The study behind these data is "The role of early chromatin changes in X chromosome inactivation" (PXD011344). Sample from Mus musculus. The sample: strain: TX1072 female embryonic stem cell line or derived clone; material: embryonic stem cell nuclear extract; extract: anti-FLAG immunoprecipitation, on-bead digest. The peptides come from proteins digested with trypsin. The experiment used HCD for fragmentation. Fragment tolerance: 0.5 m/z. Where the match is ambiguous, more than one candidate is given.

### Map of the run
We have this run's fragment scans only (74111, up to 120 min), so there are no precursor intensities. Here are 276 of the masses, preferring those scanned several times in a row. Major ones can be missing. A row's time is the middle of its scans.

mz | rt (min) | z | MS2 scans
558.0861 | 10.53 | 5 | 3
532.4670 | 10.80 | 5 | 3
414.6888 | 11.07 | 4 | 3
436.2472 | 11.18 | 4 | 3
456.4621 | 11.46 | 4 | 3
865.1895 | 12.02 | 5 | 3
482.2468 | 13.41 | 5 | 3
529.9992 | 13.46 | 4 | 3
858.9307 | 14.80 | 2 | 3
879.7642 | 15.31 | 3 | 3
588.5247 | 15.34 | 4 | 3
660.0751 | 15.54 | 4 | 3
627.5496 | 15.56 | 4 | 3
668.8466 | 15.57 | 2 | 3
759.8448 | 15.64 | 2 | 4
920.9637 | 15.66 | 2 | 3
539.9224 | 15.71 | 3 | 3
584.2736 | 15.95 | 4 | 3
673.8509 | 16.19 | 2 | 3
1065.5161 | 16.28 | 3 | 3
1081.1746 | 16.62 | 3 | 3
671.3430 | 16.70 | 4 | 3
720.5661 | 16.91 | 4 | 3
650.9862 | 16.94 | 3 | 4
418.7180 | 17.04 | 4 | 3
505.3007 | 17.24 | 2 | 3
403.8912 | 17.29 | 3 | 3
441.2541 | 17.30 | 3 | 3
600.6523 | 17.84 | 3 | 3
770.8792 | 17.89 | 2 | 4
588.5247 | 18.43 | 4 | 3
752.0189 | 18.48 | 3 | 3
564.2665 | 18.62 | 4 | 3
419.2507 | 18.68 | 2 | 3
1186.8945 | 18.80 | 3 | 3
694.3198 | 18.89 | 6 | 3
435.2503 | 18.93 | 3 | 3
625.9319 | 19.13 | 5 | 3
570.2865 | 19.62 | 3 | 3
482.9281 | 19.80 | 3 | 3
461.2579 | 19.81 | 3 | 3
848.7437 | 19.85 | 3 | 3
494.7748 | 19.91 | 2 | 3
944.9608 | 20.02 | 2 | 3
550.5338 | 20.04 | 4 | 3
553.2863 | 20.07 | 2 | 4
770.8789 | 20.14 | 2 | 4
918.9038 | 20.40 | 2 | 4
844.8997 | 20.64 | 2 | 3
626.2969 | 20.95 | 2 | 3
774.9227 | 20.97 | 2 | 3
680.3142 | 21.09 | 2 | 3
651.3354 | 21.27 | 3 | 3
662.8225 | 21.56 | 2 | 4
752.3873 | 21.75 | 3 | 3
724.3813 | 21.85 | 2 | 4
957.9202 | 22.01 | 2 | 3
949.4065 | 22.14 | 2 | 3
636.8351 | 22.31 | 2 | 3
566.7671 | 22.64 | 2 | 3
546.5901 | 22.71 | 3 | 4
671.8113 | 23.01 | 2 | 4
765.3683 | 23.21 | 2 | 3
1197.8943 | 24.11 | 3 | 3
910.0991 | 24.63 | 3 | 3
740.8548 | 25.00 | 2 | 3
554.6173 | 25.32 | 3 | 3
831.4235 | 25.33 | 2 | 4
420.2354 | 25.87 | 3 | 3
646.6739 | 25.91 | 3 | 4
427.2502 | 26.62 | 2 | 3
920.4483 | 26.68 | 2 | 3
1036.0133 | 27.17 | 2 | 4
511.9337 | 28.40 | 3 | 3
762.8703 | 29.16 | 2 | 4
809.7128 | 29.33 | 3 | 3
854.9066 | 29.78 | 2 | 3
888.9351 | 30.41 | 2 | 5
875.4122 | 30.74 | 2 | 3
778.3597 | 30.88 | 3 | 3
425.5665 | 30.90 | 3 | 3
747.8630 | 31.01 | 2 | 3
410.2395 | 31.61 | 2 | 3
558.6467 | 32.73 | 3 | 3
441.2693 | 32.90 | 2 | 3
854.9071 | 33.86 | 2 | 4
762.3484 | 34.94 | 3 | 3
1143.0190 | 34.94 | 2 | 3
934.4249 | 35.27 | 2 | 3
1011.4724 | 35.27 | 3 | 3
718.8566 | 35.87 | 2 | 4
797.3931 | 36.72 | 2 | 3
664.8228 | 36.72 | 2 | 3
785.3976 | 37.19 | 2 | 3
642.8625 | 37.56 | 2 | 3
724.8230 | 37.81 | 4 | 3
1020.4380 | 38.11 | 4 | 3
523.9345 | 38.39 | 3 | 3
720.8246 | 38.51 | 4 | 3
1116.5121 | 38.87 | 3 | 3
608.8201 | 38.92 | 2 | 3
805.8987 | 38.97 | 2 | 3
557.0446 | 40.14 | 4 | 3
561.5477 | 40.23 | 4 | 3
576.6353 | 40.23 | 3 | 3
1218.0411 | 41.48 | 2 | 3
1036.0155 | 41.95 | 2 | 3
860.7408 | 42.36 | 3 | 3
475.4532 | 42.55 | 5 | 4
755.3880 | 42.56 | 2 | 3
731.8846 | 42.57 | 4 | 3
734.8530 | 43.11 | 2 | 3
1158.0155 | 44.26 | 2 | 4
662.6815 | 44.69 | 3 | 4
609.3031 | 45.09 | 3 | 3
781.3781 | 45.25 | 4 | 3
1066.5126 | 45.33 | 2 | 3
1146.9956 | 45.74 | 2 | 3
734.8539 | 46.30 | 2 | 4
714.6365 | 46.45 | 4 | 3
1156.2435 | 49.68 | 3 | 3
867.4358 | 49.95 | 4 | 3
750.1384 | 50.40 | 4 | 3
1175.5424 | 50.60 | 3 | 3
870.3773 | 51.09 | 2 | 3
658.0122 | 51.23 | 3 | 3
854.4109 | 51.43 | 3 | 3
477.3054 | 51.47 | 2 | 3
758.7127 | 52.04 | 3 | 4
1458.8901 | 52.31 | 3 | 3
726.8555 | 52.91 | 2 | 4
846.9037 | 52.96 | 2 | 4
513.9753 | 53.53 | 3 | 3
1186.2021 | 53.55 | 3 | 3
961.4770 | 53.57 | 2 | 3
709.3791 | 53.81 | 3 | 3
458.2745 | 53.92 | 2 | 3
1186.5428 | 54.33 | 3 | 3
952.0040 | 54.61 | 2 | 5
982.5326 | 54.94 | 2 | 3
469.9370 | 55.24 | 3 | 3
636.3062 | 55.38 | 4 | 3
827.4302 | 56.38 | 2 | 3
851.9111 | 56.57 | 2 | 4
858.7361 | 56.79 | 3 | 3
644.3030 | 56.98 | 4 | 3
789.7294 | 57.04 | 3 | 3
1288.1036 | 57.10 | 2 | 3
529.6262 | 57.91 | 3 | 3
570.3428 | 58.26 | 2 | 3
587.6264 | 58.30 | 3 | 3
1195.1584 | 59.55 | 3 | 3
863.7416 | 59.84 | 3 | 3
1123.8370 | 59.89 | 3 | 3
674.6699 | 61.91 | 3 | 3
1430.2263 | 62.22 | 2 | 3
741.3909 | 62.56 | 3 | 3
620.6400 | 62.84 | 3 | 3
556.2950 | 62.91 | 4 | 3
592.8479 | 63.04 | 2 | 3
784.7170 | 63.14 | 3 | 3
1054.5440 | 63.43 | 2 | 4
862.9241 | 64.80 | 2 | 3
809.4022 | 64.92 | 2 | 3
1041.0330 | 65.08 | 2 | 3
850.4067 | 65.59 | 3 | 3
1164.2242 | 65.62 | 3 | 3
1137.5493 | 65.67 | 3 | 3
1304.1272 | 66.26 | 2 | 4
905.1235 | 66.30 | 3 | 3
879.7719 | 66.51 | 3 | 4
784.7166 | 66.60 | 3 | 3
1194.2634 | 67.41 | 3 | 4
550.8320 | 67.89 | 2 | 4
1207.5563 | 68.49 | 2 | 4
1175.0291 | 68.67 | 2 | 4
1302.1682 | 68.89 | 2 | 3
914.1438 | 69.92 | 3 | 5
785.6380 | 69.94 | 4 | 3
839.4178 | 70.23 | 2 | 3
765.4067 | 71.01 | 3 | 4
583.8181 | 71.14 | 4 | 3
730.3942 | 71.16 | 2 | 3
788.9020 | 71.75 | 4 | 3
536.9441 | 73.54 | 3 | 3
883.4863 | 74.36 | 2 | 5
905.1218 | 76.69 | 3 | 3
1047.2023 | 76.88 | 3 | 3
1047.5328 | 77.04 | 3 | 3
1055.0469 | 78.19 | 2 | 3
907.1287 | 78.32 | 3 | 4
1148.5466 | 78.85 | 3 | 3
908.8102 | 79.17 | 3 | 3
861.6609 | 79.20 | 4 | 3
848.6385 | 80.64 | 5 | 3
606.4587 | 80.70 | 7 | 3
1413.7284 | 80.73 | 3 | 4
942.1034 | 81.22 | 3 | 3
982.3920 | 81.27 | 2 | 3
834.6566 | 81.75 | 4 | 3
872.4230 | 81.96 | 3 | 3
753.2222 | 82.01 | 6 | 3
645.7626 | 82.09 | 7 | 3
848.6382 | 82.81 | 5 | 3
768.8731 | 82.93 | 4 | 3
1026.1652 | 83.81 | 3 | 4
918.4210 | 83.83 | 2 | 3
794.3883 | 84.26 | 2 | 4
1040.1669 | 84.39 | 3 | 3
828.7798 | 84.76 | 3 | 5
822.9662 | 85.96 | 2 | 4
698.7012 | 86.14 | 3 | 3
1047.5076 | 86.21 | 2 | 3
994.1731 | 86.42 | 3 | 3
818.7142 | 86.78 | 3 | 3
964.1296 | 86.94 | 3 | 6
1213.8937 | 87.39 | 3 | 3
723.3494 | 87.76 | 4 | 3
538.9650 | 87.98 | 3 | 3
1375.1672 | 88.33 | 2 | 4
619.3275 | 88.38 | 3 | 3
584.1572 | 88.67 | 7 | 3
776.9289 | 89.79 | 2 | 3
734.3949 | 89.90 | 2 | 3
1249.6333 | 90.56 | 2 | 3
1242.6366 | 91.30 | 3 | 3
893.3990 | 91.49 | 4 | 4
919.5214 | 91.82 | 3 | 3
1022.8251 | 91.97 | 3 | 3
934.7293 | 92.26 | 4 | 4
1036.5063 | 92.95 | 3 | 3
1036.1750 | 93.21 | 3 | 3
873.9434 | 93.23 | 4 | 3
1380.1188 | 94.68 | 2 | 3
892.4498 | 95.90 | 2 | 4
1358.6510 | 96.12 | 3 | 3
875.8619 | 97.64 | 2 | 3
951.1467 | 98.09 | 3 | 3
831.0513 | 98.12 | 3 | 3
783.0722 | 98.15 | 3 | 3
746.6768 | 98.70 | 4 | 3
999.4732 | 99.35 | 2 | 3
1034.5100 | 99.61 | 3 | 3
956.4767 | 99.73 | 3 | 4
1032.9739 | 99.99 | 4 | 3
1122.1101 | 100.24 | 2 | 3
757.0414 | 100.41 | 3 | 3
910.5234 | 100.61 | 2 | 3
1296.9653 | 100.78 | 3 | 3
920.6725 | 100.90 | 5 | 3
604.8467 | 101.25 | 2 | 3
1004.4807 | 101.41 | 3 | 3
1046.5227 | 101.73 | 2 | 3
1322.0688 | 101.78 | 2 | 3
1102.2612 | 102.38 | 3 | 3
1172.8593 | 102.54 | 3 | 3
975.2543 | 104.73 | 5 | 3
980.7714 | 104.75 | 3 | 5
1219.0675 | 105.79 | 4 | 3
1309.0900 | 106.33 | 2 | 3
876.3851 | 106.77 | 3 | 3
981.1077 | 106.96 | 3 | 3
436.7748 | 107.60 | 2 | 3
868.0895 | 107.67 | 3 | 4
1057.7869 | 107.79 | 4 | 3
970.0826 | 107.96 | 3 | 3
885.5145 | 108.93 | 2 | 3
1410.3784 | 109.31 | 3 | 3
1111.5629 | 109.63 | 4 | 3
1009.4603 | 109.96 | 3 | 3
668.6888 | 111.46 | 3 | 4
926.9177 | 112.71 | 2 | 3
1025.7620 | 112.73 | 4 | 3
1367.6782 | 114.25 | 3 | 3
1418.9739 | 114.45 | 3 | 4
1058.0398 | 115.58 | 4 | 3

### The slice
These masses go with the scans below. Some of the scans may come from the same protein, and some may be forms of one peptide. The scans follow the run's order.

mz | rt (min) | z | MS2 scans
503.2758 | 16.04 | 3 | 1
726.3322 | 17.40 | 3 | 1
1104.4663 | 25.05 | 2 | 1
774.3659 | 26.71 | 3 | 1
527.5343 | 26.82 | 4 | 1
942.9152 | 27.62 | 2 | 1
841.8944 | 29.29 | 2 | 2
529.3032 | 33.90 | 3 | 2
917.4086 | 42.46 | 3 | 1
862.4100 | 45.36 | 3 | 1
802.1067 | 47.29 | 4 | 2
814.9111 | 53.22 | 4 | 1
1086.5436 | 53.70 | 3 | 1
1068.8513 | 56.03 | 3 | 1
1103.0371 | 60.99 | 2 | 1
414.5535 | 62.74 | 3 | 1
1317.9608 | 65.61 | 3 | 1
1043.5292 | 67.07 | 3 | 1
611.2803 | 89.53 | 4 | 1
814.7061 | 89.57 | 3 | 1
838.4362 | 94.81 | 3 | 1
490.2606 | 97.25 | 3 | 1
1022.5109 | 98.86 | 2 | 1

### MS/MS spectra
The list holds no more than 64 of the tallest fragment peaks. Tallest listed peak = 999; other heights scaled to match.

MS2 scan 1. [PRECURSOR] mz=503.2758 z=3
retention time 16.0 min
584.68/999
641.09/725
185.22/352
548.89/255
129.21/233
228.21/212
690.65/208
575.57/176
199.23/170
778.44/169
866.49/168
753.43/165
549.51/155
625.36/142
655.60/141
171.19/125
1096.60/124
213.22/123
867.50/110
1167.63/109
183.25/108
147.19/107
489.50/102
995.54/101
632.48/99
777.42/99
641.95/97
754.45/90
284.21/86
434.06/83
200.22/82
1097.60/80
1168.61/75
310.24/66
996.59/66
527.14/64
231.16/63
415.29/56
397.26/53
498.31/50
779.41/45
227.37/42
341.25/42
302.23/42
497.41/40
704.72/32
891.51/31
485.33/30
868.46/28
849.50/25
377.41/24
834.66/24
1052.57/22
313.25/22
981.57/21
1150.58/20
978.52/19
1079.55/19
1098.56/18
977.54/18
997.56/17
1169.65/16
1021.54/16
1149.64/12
Rank 1: GAVIATELKNNSYK
Match confidence: 99%
Source protein: Eukaryotic translation initiation factor 3 subunit D (Eif3d, O70194)
Fragment annotation: 147.19: y1 | 310.24: y2 | 397.26: y3 | 199.23: y3^2+ | 625.36: y5 | 753.43: y6 | 377.41: y6^2+ | 866.49: y7 | 434.06: y7^2+ | 995.54: y8 | 498.31: y8^2+ | 1096.60: y9 | 548.89: y9^2+ | 1167.63: y10 | 584.68: y10^2+ | 641.09: y11^2+ | 690.65: y12^2+ | 228.21: b3 | 341.25: b4 | 171.19: b4^2+ | 997.56: b10 | 849.50: y7-NH3 | 489.50: y8-H2O^2+ | 575.57: y10-H2O^2+ | 485.33: a6 | 129.21: b2 or y1-H2O | 497.41: precursor-H2O^3+ | 754.45: y6 isotope | 867.50: y7 isotope | 996.59: y8 isotope | 1097.60: y9 isotope | 1168.61: y10 isotope

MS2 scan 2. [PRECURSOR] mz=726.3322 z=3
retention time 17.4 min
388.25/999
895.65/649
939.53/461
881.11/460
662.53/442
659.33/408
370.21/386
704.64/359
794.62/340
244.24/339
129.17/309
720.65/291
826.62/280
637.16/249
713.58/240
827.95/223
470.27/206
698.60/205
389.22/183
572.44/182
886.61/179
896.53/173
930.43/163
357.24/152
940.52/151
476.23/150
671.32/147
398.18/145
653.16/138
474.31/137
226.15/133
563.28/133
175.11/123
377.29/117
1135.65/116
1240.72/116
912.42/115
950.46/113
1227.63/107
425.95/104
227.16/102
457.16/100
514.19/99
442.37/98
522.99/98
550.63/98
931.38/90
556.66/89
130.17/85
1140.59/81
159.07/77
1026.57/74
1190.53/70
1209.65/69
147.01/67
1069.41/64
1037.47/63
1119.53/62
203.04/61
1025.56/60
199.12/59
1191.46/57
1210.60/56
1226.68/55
Rank 1: SDPYHATTGPLSPSKDC[Dioxidation]GSPK
Match confidence: 90%
Source protein: Gap junction alpha-1 protein (Gja1, P23242)
Fragment annotation: 147.01: y1 | 244.24: y2 | 388.25: y4 | 950.46: y9 | 1037.47: y10 | 939.53: y18^2+ | 659.33: y19^3+ | 203.04: b2 | 671.32: b6 | 930.43: b9 | 1140.59: b11 | 1227.63: b12 | 662.53: b13^2+ | 827.95: b16^2+ | 895.65: b17^2+ | 129.17: y1-H2O | 226.15: y2-H2O | 370.21: y4-H2O | 912.42: b9-H2O | 1209.65: b12-H2O | 886.61: b17-H2O^2+ | 175.11: a2 | 514.19: b10^2+ or b15^3+ | 720.65: precursor-H2O^3+ | 389.22: y4 isotope | 931.38: b9 isotope | 1210.60: b12-H2O isotope

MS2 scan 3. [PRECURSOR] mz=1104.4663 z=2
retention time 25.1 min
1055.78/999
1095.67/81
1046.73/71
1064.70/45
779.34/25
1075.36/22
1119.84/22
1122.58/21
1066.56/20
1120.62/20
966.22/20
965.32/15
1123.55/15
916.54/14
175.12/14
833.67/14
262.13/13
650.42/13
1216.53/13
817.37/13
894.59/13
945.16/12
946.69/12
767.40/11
Rank 1: SRVNSSGES[Phospho]GGESDEFLQSR
Match confidence: 35%
Not ruled out: SRVNSSGESGGES[Phospho]DEFLQSR (prob. 35%); S[Phospho]RVNSSGESGGESDEFLQSR (prob. 5%); SRVNS[Phospho]SGESGGESDEFLQSR (prob. 5%)
Source protein: Eukaryotic translation initiation factor 5B (Eif5b, Q05D44), if the peptide is right
Fragment annotation, taking the likeliest candidate: 175.12: y1 | 262.13: y2 | 650.42: y5 | 779.34: y6 | 817.37: b8 | 1216.53: b13-H3PO4 | 1055.78: precursor-H3PO4^2+ | 1095.67: precursor-H2O^2+

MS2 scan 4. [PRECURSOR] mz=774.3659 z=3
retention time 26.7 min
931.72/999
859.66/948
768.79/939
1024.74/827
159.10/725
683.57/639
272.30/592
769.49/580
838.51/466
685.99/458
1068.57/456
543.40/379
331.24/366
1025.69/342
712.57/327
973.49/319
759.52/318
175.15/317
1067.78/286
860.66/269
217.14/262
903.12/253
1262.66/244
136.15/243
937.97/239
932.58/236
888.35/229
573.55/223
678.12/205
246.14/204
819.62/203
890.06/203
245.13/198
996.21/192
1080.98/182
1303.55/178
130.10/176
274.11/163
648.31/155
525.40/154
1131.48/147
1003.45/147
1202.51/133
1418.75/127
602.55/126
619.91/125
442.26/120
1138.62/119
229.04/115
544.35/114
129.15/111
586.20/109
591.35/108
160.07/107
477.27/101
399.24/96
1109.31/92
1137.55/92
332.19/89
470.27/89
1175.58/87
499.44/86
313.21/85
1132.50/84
Rank 1: WSWGSPLHGSSSIHSGDPDRR
Match confidence: 99%
Source protein: Ensconsin (Map7, O88735)
Fragment annotation: 175.15: y1 | 331.24: y2 | 543.40: y4 | 272.30: y4^2+ | 470.27: y8^2+ | 685.99: y13^2+ | 859.66: y16^2+ | 573.55: y16^3+ | 903.12: y17^2+ | 602.55: y17^3+ | 931.72: y18^2+ | 1024.74: y19^2+ | 683.57: y19^3+ | 712.57: y20^3+ | 274.11: b2 | 890.06: b17^2+ | 996.21: b19^2+ | 313.21: y2-H2O | 525.40: y4-H2O | 442.26: b3-H2O | 586.20: b5-H2O | 246.14: a2 | 768.79: precursor-H2O^3+ | 159.10: imm W | 544.35: y4 isotope

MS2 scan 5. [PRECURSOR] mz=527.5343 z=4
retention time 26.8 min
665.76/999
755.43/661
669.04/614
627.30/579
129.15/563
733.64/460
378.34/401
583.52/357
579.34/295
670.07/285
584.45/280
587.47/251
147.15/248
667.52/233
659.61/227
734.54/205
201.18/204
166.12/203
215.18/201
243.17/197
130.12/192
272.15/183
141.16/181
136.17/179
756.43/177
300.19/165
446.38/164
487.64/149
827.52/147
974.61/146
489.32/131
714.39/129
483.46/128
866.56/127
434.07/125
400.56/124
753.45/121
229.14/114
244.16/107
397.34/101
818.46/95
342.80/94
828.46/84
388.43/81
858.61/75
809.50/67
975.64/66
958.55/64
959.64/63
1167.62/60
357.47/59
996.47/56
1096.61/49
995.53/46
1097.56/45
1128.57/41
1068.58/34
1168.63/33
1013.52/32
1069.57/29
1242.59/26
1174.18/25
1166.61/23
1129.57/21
Against scan 1, this peptide measures about 599.30 Da heavier. Shared peaks include scan 1's y1, y3, y6, y7, y7^2+, y8, y9 and y10. Shifted by that mass: that scan's b3 to 827.52 (b8 here).
Rank 1: LDSQRGAVIATELKNNSYK
Match confidence: 98%
Source protein: Eukaryotic translation initiation factor 3 subunit D (Eif3d, O70194)
Fragment annotation: 147.15: y1 | 397.34: y3 | 753.45: y6 | 866.56: y7 | 434.07: y7^2+ | 995.53: y8 | 1096.61: y9 | 1167.62: y10 | 627.30: y17^3+ | 665.76: y18^3+ | 229.14: b2 | 827.52: b8 | 129.15: y1-H2O | 809.50: b8-H2O | 669.04: b13-H2O^2+ | 201.18: a2 | 136.17: imm Y | 828.46: b8 isotope | 1168.63: y10 isotope

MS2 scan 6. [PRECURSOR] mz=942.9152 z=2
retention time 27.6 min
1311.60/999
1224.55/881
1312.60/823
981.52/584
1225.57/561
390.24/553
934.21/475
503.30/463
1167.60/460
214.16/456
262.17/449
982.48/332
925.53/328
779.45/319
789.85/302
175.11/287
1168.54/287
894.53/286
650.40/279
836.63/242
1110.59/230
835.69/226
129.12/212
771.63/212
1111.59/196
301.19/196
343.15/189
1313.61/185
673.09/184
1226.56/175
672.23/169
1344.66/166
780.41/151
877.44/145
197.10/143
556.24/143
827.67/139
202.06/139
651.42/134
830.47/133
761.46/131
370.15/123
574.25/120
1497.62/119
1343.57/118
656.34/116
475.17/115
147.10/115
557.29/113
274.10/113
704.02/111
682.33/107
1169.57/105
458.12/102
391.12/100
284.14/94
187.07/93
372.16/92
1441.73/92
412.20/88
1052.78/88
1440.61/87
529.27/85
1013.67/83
Rank 1: VNSSGESGGESDEFLQSR
Match confidence: 99%
Source protein: Eukaryotic translation initiation factor 5B (Eif5b, Q05D44)
Fragment annotation: 175.11: y1 | 262.17: y2 | 390.24: y3 | 503.30: y4 | 650.40: y5 | 779.45: y6 | 894.53: y7 | 981.52: y8 | 1110.59: y9 | 1167.60: y10 | 1224.55: y11 | 1311.60: y12 | 656.34: y12^2+ | 1440.61: y13 | 1497.62: y14 | 836.63: y16^2+ | 214.16: b2 | 301.19: b3 | 574.25: b6 | 372.16: y3-H2O | 761.46: y6-H2O | 877.44: y7-NH3 | 197.10: b2-NH3 | 284.14: b3-NH3 | 370.15: b4-H2O | 556.24: b6-H2O | 934.21: precursor-H2O^2+ | 391.12: y3 isotope | 651.42: y5 isotope | 780.41: y6 isotope | 982.48: y8 isotope | 1111.59: y9 isotope | 1168.54: y10 isotope | 1225.57: y11 isotope | 1312.60: y12 isotope | 1441.73: y13 isotope

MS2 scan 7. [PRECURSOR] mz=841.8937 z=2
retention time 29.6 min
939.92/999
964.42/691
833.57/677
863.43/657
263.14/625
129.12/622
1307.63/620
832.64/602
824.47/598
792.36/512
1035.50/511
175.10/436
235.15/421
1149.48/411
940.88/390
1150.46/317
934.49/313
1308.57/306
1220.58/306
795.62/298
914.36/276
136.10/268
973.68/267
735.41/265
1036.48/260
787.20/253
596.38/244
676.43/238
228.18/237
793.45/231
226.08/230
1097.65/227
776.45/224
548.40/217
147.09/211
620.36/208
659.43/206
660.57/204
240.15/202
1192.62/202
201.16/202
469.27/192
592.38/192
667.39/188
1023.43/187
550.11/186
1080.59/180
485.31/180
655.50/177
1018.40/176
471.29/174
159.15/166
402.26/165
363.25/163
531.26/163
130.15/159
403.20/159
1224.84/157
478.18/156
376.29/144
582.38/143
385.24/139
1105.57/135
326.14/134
Rank 1: VYISANATAGDEQGMR
Match confidence: 99%
Source protein: TGF-beta-activated kinase 1 and MAP3K7-binding protein 2 (Tab2, Q99K90)
Fragment annotation: 175.10: y1 | 363.25: y3 | 620.36: y5 | 735.41: y6 | 792.36: y7 | 863.43: y8 | 964.42: y9 | 1035.50: y10 | 1149.48: y11 | 1220.58: y12 | 1307.63: y13 | 263.14: b2 | 376.29: b3 | 1192.62: b12 | 235.15: a2 | 832.64: precursor-H2O^2+ | 136.10: imm Y | 793.45: y7 isotope | 1036.48: y10 isotope | 1150.46: y11 isotope | 1308.57: y13 isotope

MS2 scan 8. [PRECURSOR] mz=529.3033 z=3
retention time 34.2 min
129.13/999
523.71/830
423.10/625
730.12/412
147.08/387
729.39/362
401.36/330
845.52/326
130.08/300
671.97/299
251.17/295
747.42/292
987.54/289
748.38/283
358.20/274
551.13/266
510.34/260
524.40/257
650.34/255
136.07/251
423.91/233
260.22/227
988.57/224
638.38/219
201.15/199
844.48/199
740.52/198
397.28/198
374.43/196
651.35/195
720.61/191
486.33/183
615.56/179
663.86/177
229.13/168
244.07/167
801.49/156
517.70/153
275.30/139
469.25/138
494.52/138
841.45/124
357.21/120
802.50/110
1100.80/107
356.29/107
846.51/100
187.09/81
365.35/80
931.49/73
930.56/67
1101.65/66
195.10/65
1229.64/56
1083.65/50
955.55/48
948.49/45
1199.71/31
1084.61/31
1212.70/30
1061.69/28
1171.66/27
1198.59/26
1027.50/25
Rank 1: KDLEIGEYKIHLK
Match confidence: 99%
Source protein: Cadherin-1 (Cdh1, P09803)
Fragment annotation: 147.08: y1 | 260.22: y2 | 397.28: y3 | 510.34: y4 | 638.38: y5 | 801.49: y6 | 401.36: y6^2+ | 930.56: y7 | 987.54: y8 | 494.52: y8^2+ | 551.13: y9^2+ | 1229.64: y10 | 615.56: y10^2+ | 671.97: y11^2+ | 729.39: y12^2+ | 244.07: b2 | 357.21: b3 | 486.33: b4 | 948.49: b8 | 663.86: b11^2+ | 129.13: y1-H2O | 1083.65: y9-NH3 | 1212.70: y10-NH3 | 469.25: b4-NH3 | 931.49: b8-NH3 | 1171.66: b10-H2O | 720.61: b12^2+ or y12-H2O^2+ | 136.07: imm Y | 988.57: y8 isotope | 1084.61: y9-NH3 isotope

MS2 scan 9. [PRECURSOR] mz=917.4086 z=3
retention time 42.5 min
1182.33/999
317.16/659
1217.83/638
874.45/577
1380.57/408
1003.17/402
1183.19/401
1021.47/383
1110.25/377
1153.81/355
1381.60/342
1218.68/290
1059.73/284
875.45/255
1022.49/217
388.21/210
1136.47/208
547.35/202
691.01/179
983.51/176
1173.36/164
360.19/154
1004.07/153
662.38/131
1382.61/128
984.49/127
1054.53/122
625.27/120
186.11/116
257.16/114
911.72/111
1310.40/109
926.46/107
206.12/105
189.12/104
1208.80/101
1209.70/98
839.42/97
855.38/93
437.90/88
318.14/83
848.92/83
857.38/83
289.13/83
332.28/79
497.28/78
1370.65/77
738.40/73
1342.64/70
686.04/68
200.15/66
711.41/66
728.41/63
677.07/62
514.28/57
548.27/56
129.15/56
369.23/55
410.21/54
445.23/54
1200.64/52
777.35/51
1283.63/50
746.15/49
Rank 1: MGQAGSTISNSHAQPFDFPDDSQNAK
Match confidence: 99%
Source protein: Gap junction alpha-1 protein (Gja1, P23242)
Fragment annotation: 332.28: y3 | 547.35: y5 | 662.38: y6 | 777.35: y7 | 874.45: y8 | 437.90: y8^2+ | 1021.47: y9 | 1136.47: y10 | 1283.63: y11 | 1380.57: y12 | 691.01: y12^2+ | 1003.17: y18^2+ | 1059.73: y19^2+ | 1110.25: y20^2+ | 1153.81: y21^2+ | 1182.33: y22^2+ | 1217.83: y23^2+ | 1310.40: y25^2+ | 189.12: b2 | 317.16: b3 | 388.21: b4 | 445.23: b5 | 1370.65: b14 | 686.04: b14^2+ | 129.15: y1-H2O | 200.15: y2-H2O | 857.38: y8-NH3 | 1208.80: y23-H2O^2+ | 514.28: b6-H2O | 728.41: b8-H2O | 677.07: b14-H2O^2+ | 289.13: a3 | 360.19: a4 | 911.72: precursor-H2O^3+ | 548.27: y5 isotope | 875.45: y8 isotope | 1022.49: y9 isotope | 1381.60: y12 isotope

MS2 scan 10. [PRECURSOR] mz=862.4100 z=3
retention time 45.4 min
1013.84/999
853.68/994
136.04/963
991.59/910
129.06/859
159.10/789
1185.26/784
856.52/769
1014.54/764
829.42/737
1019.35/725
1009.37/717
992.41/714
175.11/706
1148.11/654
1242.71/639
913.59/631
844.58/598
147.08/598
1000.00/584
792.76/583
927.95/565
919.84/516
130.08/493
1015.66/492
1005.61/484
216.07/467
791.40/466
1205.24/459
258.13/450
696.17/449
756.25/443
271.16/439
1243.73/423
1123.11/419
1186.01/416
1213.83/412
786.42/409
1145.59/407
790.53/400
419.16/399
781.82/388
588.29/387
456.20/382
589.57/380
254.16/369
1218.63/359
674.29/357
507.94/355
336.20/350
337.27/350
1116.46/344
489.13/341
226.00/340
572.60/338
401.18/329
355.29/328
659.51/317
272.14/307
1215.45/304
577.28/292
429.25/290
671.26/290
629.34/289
Rank 1: no reliable match

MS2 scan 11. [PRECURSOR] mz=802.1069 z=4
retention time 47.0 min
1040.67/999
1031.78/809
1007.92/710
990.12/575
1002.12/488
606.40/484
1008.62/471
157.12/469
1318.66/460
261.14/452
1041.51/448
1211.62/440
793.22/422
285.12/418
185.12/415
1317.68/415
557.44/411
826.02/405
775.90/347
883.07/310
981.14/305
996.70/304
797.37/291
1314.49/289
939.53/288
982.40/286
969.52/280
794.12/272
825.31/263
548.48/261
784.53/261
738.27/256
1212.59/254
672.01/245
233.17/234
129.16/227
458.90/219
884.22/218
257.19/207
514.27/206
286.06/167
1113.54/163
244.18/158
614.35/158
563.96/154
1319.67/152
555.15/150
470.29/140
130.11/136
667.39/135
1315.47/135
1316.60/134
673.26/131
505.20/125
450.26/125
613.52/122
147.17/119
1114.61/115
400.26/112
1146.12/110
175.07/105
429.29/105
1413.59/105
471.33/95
Rank 1: LADNQNKDQVTTLDVHVCD[Dehydrated]CEGTVNNCM[Oxidation]K
Match confidence: 50%
Not ruled out: LADNQNKDQVTTLDVHVCDCE[Dehydrated]GTVNNCM[Oxidation]K (prob. 15%); LADNQNKDQVTTLDVHVCDCEGT[Dehydrated]VNNCM[Oxidation]K (prob. 15%)
Source protein: Cadherin-1 (Cdh1, P09803), if the peptide is right
Fragment annotation, taking the likeliest candidate: 147.17: y1 | 606.40: y11^2+ | 1314.49: y12 | 1413.59: y13 | 775.90: y14^2+ | 883.07: y16^2+ | 939.53: y17^2+ | 990.12: y18^2+ | 1040.67: y19^2+ | 969.52: y26^3+ | 1007.92: y27^3+ | 1031.78: y28^3+ | 185.12: b2 | 784.53: b7 | 450.26: b8^2+ | 563.96: b10^2+ | 614.35: b11^2+ | 129.16: y1-H2O | 157.12: a2 | 514.27: b9^2+ or a5 | 825.31: y7 or y15^2+ | 1211.62: y11 or y22^2+ | 1315.47: y12 isotope

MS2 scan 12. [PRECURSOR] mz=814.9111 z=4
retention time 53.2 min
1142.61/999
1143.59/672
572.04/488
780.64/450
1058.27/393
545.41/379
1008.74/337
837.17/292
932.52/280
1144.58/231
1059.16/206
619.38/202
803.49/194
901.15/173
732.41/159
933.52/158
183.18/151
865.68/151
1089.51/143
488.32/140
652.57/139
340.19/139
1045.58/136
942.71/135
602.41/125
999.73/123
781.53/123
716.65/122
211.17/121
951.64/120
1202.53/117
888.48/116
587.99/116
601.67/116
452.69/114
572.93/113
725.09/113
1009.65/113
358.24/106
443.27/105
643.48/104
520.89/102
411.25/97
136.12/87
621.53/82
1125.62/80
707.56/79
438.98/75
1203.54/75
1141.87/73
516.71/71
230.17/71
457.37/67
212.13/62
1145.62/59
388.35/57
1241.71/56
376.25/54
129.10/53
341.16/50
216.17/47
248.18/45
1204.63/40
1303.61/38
Rank 1: HTHVQDGEAGGITQQIGATNVPLEAINEQTK
Match confidence: 99%
Source protein: Eukaryotic translation initiation factor 5B (Eif5b, Q05D44)
Fragment annotation: 248.18: y2 | 619.38: y5 | 732.41: y6 | 803.49: y7 | 932.52: y8 | 1045.58: y9 | 1142.61: y10 | 572.04: y10^2+ | 621.53: y11^2+ | 1141.87: y22^2+ | 388.35: b7^2+ | 452.69: b8^2+ | 516.71: b10^2+ | 1089.51: b11 | 545.41: b11^2+ | 1202.53: b12 | 1303.61: b13 | 652.57: b13^2+ | 716.65: b14^2+ | 780.64: b15^2+ | 520.89: b15^3+ | 837.17: b16^2+ | 865.68: b17^2+ | 901.15: b18^2+ | 951.64: b19^2+ | 1008.74: b20^2+ | 1058.27: b21^2+ | 129.10: y1-H2O | 230.17: y2-H2O | 1125.62: y10-NH3 | 457.37: b4-H2O | 942.71: b19-H2O^2+ | 999.73: b20-H2O^2+ | 211.17: a2 | 358.24: b3-H2O or y3-H2O | 488.32: y4-NH3 or b9^2+ | 933.52: y8 isotope | 1143.59: y10 isotope | 1203.54: b12 isotope

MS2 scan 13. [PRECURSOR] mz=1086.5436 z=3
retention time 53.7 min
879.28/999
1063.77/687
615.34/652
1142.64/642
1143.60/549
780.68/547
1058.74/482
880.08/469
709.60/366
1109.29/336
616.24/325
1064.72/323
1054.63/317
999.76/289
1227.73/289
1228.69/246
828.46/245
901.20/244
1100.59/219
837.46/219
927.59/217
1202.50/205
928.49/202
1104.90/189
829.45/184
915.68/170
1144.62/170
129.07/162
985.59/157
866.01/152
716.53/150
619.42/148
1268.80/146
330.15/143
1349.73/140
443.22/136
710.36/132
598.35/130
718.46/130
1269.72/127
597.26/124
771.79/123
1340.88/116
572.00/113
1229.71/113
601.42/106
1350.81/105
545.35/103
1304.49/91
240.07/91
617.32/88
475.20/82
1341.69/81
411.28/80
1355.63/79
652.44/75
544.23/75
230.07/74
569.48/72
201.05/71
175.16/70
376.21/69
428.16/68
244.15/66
Compared with scan 12, this peptide measures about 0.99 Da heavier. Shared peaks include that scan's b13^2+, b14^2+, b15^2+, b16^2+, b17^2+, b21^2+, y5 and y10.
Rank 1: HTHVQDGEAGGITQQ[Deamidated]IGATNVPLEAINEQTK
Match confidence: 55%
Not ruled out: HTHVQDGEAGGITQ[Deamidated]QIGATNVPLEAINEQTK (prob. 35%)
Source protein: Eukaryotic translation initiation factor 5B (Eif5b, Q05D44)
Fragment annotation, taking the likeliest candidate: 619.42: y5 | 1142.64: y10 | 1355.63: y12 | 475.20: b4 | 718.46: b6 | 545.35: b11^2+ | 1202.50: b12 | 652.44: b13^2+ | 716.53: b14^2+ | 780.68: b15^2+ | 837.46: b16^2+ | 866.01: b17^2+ | 1058.74: b21^2+ | 129.07: y1-H2O | 230.07: y2-H2O | 828.46: b16-H2O^2+ | 601.42: b18^3+ or y5-H2O | 1143.60: y10 isotope

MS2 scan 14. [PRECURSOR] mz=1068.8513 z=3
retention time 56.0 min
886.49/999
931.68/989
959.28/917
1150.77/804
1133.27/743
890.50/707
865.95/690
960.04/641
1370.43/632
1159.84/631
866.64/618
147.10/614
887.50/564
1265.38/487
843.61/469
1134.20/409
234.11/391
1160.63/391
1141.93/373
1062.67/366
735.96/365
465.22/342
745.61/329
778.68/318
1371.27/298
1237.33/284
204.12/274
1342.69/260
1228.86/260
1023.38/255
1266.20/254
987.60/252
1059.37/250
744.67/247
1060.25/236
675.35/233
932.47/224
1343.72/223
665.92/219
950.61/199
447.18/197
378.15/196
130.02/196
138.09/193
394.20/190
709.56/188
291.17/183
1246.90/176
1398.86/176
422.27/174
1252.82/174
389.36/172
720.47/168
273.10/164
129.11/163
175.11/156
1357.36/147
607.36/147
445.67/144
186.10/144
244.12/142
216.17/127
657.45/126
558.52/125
Rank 1: RSPEHLGLPQSQSALEMPNGSTPGGPISSGSQ isolated at M+1
Match confidence: 65%
Not ruled out: RSPEHLGLPQSQSALEMPN[Deamidated]GSTPGGPISSGSQ (prob. 20%)
Source protein: Serine/threonine-protein phosphatase 6 regulatory subunit 1 (Ppp6r1, Q7TSI3)
Fragment annotation, taking the likeliest candidate: 147.10: y1 | 234.11: y2 | 291.17: y3 | 378.15: y4 | 465.22: y5 | 675.35: y7 | 886.49: y10 | 1342.69: y15 | 244.12: b2 | 607.36: b5 | 720.47: b6 | 389.36: b7^2+ | 890.50: b8 | 445.67: b8^2+ | 987.60: b9 | 558.52: b10^2+ | 665.92: b12^2+ | 709.56: b13^2+ | 865.95: b16^2+ | 931.68: b17^2+ | 1159.84: b22^2+ | 1265.38: b25^2+ | 1370.43: b27^2+ | 130.02: y1-NH3 | 273.10: y3-H2O | 447.18: y5-H2O | 1150.77: b22-H2O^2+ | 129.11: a1 or y1-H2O | 216.17: a2 or y2-H2O | 1062.67: precursor-H2O^3+ | 887.50: y10 isotope | 1343.72: y15 isotope

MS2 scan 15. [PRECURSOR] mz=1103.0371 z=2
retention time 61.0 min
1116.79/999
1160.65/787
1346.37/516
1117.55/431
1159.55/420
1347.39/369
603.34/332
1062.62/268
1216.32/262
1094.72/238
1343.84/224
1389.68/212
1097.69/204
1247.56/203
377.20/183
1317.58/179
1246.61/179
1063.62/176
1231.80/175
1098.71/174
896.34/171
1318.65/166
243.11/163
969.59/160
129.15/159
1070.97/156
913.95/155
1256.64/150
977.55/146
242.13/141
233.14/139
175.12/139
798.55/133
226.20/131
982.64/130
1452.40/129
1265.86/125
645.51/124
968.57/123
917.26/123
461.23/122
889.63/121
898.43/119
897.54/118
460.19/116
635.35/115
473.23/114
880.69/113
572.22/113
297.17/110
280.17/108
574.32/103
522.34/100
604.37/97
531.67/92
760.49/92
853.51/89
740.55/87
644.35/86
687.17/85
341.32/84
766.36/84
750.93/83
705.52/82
Rank 1: NQPTVYIAASPPNTDEMISR isolated at M+1
Match confidence: 90%
Source protein: TGF-beta-activated kinase 1 and MAP3K7-binding protein 2 (Tab2, Q99K90)
Fragment annotation: 175.12: y1 | 635.35: y5 | 1062.62: y9 | 1159.55: y10 | 1246.61: y11 | 1317.58: y12 | 243.11: b2 | 522.34: b5-H2O | 1063.62: y9 isotope | 1318.65: y12 isotope

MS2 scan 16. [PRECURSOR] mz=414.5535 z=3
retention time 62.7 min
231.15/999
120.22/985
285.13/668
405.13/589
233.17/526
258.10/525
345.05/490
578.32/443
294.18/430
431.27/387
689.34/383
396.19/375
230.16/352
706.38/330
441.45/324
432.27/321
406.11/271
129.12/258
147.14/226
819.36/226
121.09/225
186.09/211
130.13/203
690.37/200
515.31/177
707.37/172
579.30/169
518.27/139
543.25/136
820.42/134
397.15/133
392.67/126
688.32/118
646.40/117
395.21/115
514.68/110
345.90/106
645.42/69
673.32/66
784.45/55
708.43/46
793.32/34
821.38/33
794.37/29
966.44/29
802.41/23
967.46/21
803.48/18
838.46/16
Rank 1: QFFLQFHFK
Match confidence: 99%
Source protein: a variant or close relative of Splicing factor 3A subunit 2 (Sf3a2, Q62203)
Fragment annotation: 147.14: y1 | 294.18: y2 | 431.27: y3 | 578.32: y4 | 706.38: y5 | 819.36: y6 | 966.44: y7 | 129.12: y1-H2O | 802.41: y6-NH3 | 258.10: b2-H2O | 518.27: b4-H2O | 646.40: b5-H2O | 793.32: b6-H2O | 395.21: a3 | 120.22: imm F | 579.30: y4 isotope | 707.37: y5 isotope | 820.42: y6 isotope | 967.46: y7 isotope

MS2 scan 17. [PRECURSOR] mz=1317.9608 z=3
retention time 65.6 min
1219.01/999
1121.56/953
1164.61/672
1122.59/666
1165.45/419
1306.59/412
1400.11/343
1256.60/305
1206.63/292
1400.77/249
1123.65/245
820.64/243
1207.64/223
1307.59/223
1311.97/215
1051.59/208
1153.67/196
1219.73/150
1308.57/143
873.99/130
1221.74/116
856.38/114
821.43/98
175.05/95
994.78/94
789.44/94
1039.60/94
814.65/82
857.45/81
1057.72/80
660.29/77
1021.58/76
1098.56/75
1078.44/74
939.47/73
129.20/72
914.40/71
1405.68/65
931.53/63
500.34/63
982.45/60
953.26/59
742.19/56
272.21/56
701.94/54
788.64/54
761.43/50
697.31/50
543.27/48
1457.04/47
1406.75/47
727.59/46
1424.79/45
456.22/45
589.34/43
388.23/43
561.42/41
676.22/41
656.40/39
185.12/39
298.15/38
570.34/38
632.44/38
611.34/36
Rank 1: LALPGHAESYNPPPEYLPTEEERSAWMQQEPVER isolated at M+1
Match confidence: 80%
Source protein: Ribosome biogenesis protein BOP1 (Bop1, P97452), if the peptide is right
Fragment annotation: 175.05: y1 | 500.34: y4 | 1051.59: y17^2+ | 1400.11: y23^2+ | 1121.56: y28^3+ | 1219.01: y31^3+ | 185.12: b2 | 298.15: b3 | 589.34: b6 | 660.29: b7 | 789.44: b8 | 1039.60: b10 | 611.34: y5-H2O | 1021.58: b10-H2O | 561.42: a6 | 632.44: a7 | 761.43: a8 | 1153.67: b21^2+ or b11 | 1256.60: y32^3+ or y10-NH3 | 1311.97: precursor-H2O^3+

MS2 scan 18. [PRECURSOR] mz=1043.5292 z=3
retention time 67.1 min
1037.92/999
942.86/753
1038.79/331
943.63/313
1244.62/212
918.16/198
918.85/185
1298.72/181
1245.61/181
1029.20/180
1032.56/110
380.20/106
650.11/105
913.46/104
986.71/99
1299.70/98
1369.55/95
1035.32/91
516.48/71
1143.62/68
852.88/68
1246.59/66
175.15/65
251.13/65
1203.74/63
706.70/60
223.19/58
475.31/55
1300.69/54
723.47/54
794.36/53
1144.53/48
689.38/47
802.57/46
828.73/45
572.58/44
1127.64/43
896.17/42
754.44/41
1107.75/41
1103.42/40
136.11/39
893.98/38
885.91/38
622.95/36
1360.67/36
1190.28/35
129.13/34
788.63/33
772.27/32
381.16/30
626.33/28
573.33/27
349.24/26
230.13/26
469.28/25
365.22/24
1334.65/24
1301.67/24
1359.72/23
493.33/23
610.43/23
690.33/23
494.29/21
Rank 1: N[Deamidated]FDRENVRIPGMLIIDTPGHESFSNLR
Match confidence: 35%
Not ruled out: NFDREN[Deamidated]VRIPGMLIIDTPGHESFSNLR (prob. 25%); NFDRENVRIPGMLIIDTPGHESFSNLR isolated at M+1 (prob. 20%)
Source protein: Eukaryotic translation initiation factor 5B (Eif5b, Q05D44)
Fragment annotation, taking the likeliest candidate: 175.15: y1 | 723.47: y6 | 1143.62: y10 | 1244.62: y11 | 1359.72: y12 | 918.16: y24^3+ | 1032.56: b8 | 573.33: b9^2+ | 942.86: b16^2+ | 1203.74: b21^2+ | 380.20: b6-H2O^2+ | 1037.92: precursor-H2O^3+ | 1144.53: y10 isotope | 1245.61: y11 isotope

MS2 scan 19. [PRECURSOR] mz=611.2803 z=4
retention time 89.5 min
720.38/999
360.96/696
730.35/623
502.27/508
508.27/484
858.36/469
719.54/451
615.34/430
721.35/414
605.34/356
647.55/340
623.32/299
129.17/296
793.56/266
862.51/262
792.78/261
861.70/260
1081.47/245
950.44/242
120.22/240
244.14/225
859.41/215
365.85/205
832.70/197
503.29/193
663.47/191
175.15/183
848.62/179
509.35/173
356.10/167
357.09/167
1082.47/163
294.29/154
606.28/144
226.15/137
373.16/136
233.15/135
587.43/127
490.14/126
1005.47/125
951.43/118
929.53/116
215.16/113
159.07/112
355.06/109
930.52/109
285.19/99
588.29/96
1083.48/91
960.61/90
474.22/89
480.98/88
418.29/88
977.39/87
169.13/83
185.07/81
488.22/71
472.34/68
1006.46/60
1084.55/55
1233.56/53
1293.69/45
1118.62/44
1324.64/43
Rank 1: TRDELDQFLDKMDDPDFWR
Match confidence: 99%
Source protein: Ribosome biogenesis protein BOP1 (Bop1, P97452)
Fragment annotation: 175.15: y1 | 508.27: y3 | 623.32: y4 | 720.38: y5 | 360.96: y5^2+ | 418.29: y6^2+ | 950.44: y7 | 1081.47: y8 | 605.34: y9^2+ | 1324.64: y10 | 719.54: y11^2+ | 792.78: y12^2+ | 373.16: b3 | 502.27: b4 | 615.34: b5 | 730.35: b6 | 365.85: b6^2+ | 858.36: b7 | 1005.47: b8 | 1118.62: b9 | 1233.56: b10 | 356.10: b3-NH3 | 474.22: a4 or y11-H2O^3+ | 120.22: imm F | 159.07: imm W | 509.35: y3 isotope | 721.35: y5 isotope | 859.41: b7 isotope | 951.43: y7 isotope | 1006.46: b8 isotope | 1082.47: y8 isotope

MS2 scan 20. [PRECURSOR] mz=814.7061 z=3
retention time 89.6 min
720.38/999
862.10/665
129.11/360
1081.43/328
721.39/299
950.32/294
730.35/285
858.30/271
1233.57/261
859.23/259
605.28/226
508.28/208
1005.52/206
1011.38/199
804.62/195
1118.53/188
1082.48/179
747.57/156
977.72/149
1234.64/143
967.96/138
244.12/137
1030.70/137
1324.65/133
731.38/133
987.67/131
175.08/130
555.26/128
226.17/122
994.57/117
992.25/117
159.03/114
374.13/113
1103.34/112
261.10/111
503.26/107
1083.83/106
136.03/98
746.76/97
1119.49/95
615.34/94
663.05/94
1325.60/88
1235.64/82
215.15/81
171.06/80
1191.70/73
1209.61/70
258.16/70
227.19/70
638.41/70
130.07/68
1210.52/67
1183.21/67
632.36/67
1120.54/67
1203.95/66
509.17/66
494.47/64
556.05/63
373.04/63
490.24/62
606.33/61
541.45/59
Same neutral mass as scan 19, at another charge and at about the same time. Shared peaks include that scan's b9, b10, y1, y3, y5, y7, y8 and y10.
Rank 1: TRDELDQFLDKMDDPDFWR
Match confidence: 99%
Source protein: Ribosome biogenesis protein BOP1 (Bop1, P97452)
Fragment annotation: 175.08: y1 | 508.28: y3 | 720.38: y5 | 950.32: y7 | 1081.43: y8 | 541.45: y8^2+ | 1209.61: y9 | 1324.65: y10 | 663.05: y10^2+ | 258.16: b2 | 373.04: b3 | 615.34: b5 | 730.35: b6 | 858.30: b7 | 1005.52: b8 | 503.26: b8^2+ | 1118.53: b9 | 1233.57: b10 | 746.76: b12^2+ | 804.62: b13^2+ | 862.10: b14^2+ | 967.96: b16^2+ | 490.24: y3-H2O | 605.28: y9^2+ or y4-H2O | 159.03: imm W | 509.17: y3 isotope | 721.39: y5 isotope | 731.38: b6 isotope | 1082.48: y8 isotope | 1119.49: b9 isotope | 1210.52: y9 isotope | 1234.64: b10 isotope | 1325.60: y10 isotope

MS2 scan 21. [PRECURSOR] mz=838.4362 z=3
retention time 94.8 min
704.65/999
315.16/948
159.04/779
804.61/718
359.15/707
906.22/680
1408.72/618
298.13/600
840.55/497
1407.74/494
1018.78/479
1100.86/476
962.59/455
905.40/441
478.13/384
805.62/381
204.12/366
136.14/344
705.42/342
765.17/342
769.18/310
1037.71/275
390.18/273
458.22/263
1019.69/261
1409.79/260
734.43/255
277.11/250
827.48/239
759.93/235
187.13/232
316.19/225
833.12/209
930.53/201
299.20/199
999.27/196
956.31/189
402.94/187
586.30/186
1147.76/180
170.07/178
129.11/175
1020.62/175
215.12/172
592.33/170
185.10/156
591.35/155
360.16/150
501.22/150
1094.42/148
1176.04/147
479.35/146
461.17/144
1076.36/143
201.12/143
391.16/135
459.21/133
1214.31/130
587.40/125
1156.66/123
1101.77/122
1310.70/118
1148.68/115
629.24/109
Rank 1: WQYLLMAAEPYETIAFKVPSR
Match confidence: 99%
Source protein: Splicing factor 3A subunit 2 (Sf3a2, Q62203)
Fragment annotation: 359.15: y3 | 458.22: y4 | 586.30: y5 | 402.94: y7^2+ | 1147.76: y10 | 1310.70: y11 | 1407.74: y12 | 704.65: y12^2+ | 769.18: y13^2+ | 905.40: y16^2+ | 315.16: b2 | 478.13: b3 | 591.35: b4 | 759.93: y13-H2O^2+ | 298.13: b2-NH3 | 461.17: b3-NH3 | 804.61: y14^2+ or y7 | 1018.78: y18^2+ or y9 | 136.14: imm Y | 159.04: imm W | 360.16: y3 isotope | 1148.68: y10 isotope

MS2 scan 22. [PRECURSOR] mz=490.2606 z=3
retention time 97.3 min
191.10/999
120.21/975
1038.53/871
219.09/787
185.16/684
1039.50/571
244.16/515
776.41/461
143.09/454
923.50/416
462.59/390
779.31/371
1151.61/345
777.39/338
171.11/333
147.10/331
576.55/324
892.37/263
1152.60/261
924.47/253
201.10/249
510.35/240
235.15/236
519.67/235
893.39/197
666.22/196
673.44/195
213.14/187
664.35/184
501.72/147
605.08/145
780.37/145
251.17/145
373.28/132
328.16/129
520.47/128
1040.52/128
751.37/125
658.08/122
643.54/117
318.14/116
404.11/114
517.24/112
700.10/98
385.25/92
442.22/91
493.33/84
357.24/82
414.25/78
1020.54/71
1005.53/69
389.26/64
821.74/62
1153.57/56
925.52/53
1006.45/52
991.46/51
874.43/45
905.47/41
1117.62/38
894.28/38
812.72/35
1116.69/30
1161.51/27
Rank 1: FAVLDFCYHLLK
Match confidence: 99%
Source protein: Cytoplasmic FMR1-interacting protein 1 (Cyfip1, Q7TMB8)
Fragment annotation: 147.10: y1 | 373.28: y3 | 510.35: y4 | 673.44: y5 | 776.41: y6 | 923.50: y7 | 462.59: y7^2+ | 1038.53: y8 | 519.67: y8^2+ | 1151.61: y9 | 576.55: y9^2+ | 219.09: b2 | 318.14: b3 | 493.33: y4-NH3 | 1020.54: y8-H2O | 201.10: b2-H2O | 414.25: b4-NH3 | 191.10: a2 | 120.21: imm F | 924.47: y7 isotope | 1039.50: y8 isotope | 1152.60: y9 isotope

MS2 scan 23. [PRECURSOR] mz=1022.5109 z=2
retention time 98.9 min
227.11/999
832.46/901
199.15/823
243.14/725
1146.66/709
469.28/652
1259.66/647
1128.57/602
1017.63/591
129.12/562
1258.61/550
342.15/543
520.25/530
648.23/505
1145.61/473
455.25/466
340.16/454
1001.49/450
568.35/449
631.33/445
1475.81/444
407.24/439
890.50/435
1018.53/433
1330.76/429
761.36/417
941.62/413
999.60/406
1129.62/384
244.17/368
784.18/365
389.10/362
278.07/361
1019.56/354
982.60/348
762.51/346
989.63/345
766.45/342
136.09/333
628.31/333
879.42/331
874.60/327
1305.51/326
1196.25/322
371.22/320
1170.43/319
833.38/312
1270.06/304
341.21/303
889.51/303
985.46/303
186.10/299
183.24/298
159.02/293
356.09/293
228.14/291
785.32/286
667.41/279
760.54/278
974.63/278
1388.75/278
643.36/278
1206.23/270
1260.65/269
Rank 1: KNVQASRQESYTEDFIK isolated at M+1
Match confidence: 55%
Source protein: Small ribosomal subunit protein uS9m (Mrps9, Q9D7N3), if the peptide is right
Fragment annotation: 407.24: y3 | 1259.66: y10 | 243.14: b2 | 342.15: b3 | 628.31: b6 | 1128.57: b10 | 129.12: y1-H2O | 766.45: b7-H2O | 136.09: imm Y | 1129.62: b10 isotope | 1260.65: y10 isotope

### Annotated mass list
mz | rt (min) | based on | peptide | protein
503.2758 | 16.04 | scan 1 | GAVIATELKNNSYK | Eif3d
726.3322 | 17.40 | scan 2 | SDPYHATTGPLSPSKDC[Dioxidation]GSPK | Gja1
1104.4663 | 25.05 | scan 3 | SRVNSSGES[Phospho]GGESDEFLQSR (only a guess) | Eif5b, if the peptide is right
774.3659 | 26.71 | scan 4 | WSWGSPLHGSSSIHSGDPDRR | Map7
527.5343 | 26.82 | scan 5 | LDSQRGAVIATELKNNSYK | Eif3d
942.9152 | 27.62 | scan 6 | VNSSGESGGESDEFLQSR | Eif5b
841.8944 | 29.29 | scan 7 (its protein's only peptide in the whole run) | VYISANATAGDEQGMR | Tab2 (rests on one peptide)
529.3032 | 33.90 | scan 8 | KDLEIGEYKIHLK | Cdh1
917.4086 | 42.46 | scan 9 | MGQAGSTISNSHAQPFDFPDDSQNAK | Gja1
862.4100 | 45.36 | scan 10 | unlabelled | -
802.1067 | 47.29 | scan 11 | LADNQNKDQVTTLDVHVCD[Dehydrated]CEGTVNNCM[Oxidation]K (uncertain) | Cdh1, if the peptide is right
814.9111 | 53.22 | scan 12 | HTHVQDGEAGGITQQIGATNVPLEAINEQTK | Eif5b
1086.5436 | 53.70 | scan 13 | HTHVQDGEAGGITQQ[Deamidated]IGATNVPLEAINEQTK (site uncertain) | Eif5b
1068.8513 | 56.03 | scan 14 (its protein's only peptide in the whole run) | RSPEHLGLPQSQSALEMPNGSTPGGPISSGSQ isolated at M+1 (uncertain) | Ppp6r1 (rests on one peptide)
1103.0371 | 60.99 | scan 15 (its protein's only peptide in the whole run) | NQPTVYIAASPPNTDEMISR isolated at M+1 | Tab2 (rests on one peptide)
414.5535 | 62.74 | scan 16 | QFFLQFHFK | a variant or close relative of Sf3a2
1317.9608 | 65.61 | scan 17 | LALPGHAESYNPPPEYLPTEEERSAWMQQEPVER isolated at M+1 (uncertain) | Bop1, if the peptide is right
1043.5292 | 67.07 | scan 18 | N[Deamidated]FDRENVRIPGMLIIDTPGHESFSNLR (modification uncertain) | Eif5b
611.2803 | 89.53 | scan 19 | TRDELDQFLDKMDDPDFWR | Bop1
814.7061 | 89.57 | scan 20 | TRDELDQFLDKMDDPDFWR | Bop1
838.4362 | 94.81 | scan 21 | WQYLLMAAEPYETIAFKVPSR | Sf3a2
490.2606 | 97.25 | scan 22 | FAVLDFCYHLLK | Cyfip1
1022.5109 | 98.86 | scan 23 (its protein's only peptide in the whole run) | KNVQASRQESYTEDFIK isolated at M+1 (uncertain) | Mrps9, if the peptide is right (rests on one peptide)

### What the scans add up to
- Scans 1 and 5: 2 peptides of Eukaryotic translation initiation factor 3 subunit D (Eif3d, O70194). These scans cover residues 413-431 of its 548 residues.
- Scans 2 and 9: 2 peptides of Gap junction alpha-1 protein (Gja1, P23242). These scans cover residues 244-264 and 320-345 of its 382 residues.
- Scans 6, 12, 13 and 18: 3 peptides of Eukaryotic translation initiation factor 5B (Eif5b, Q05D44). These scans cover residues 181-198, 649-679 and 683-709 of its 1216 residues. Scan 3 may belong here too.
- Scans 7 and 15: 2 peptides of TGF-beta-activated kinase 1 and MAP3K7-binding protein 2 (Tab2, Q99K90). These scans cover residues 363-382 and 387-402 of its 693 residues.
- Scans 16 and 21: 2 peptides of Splicing factor 3A subunit 2 (Sf3a2, Q62203) or of its close relatives.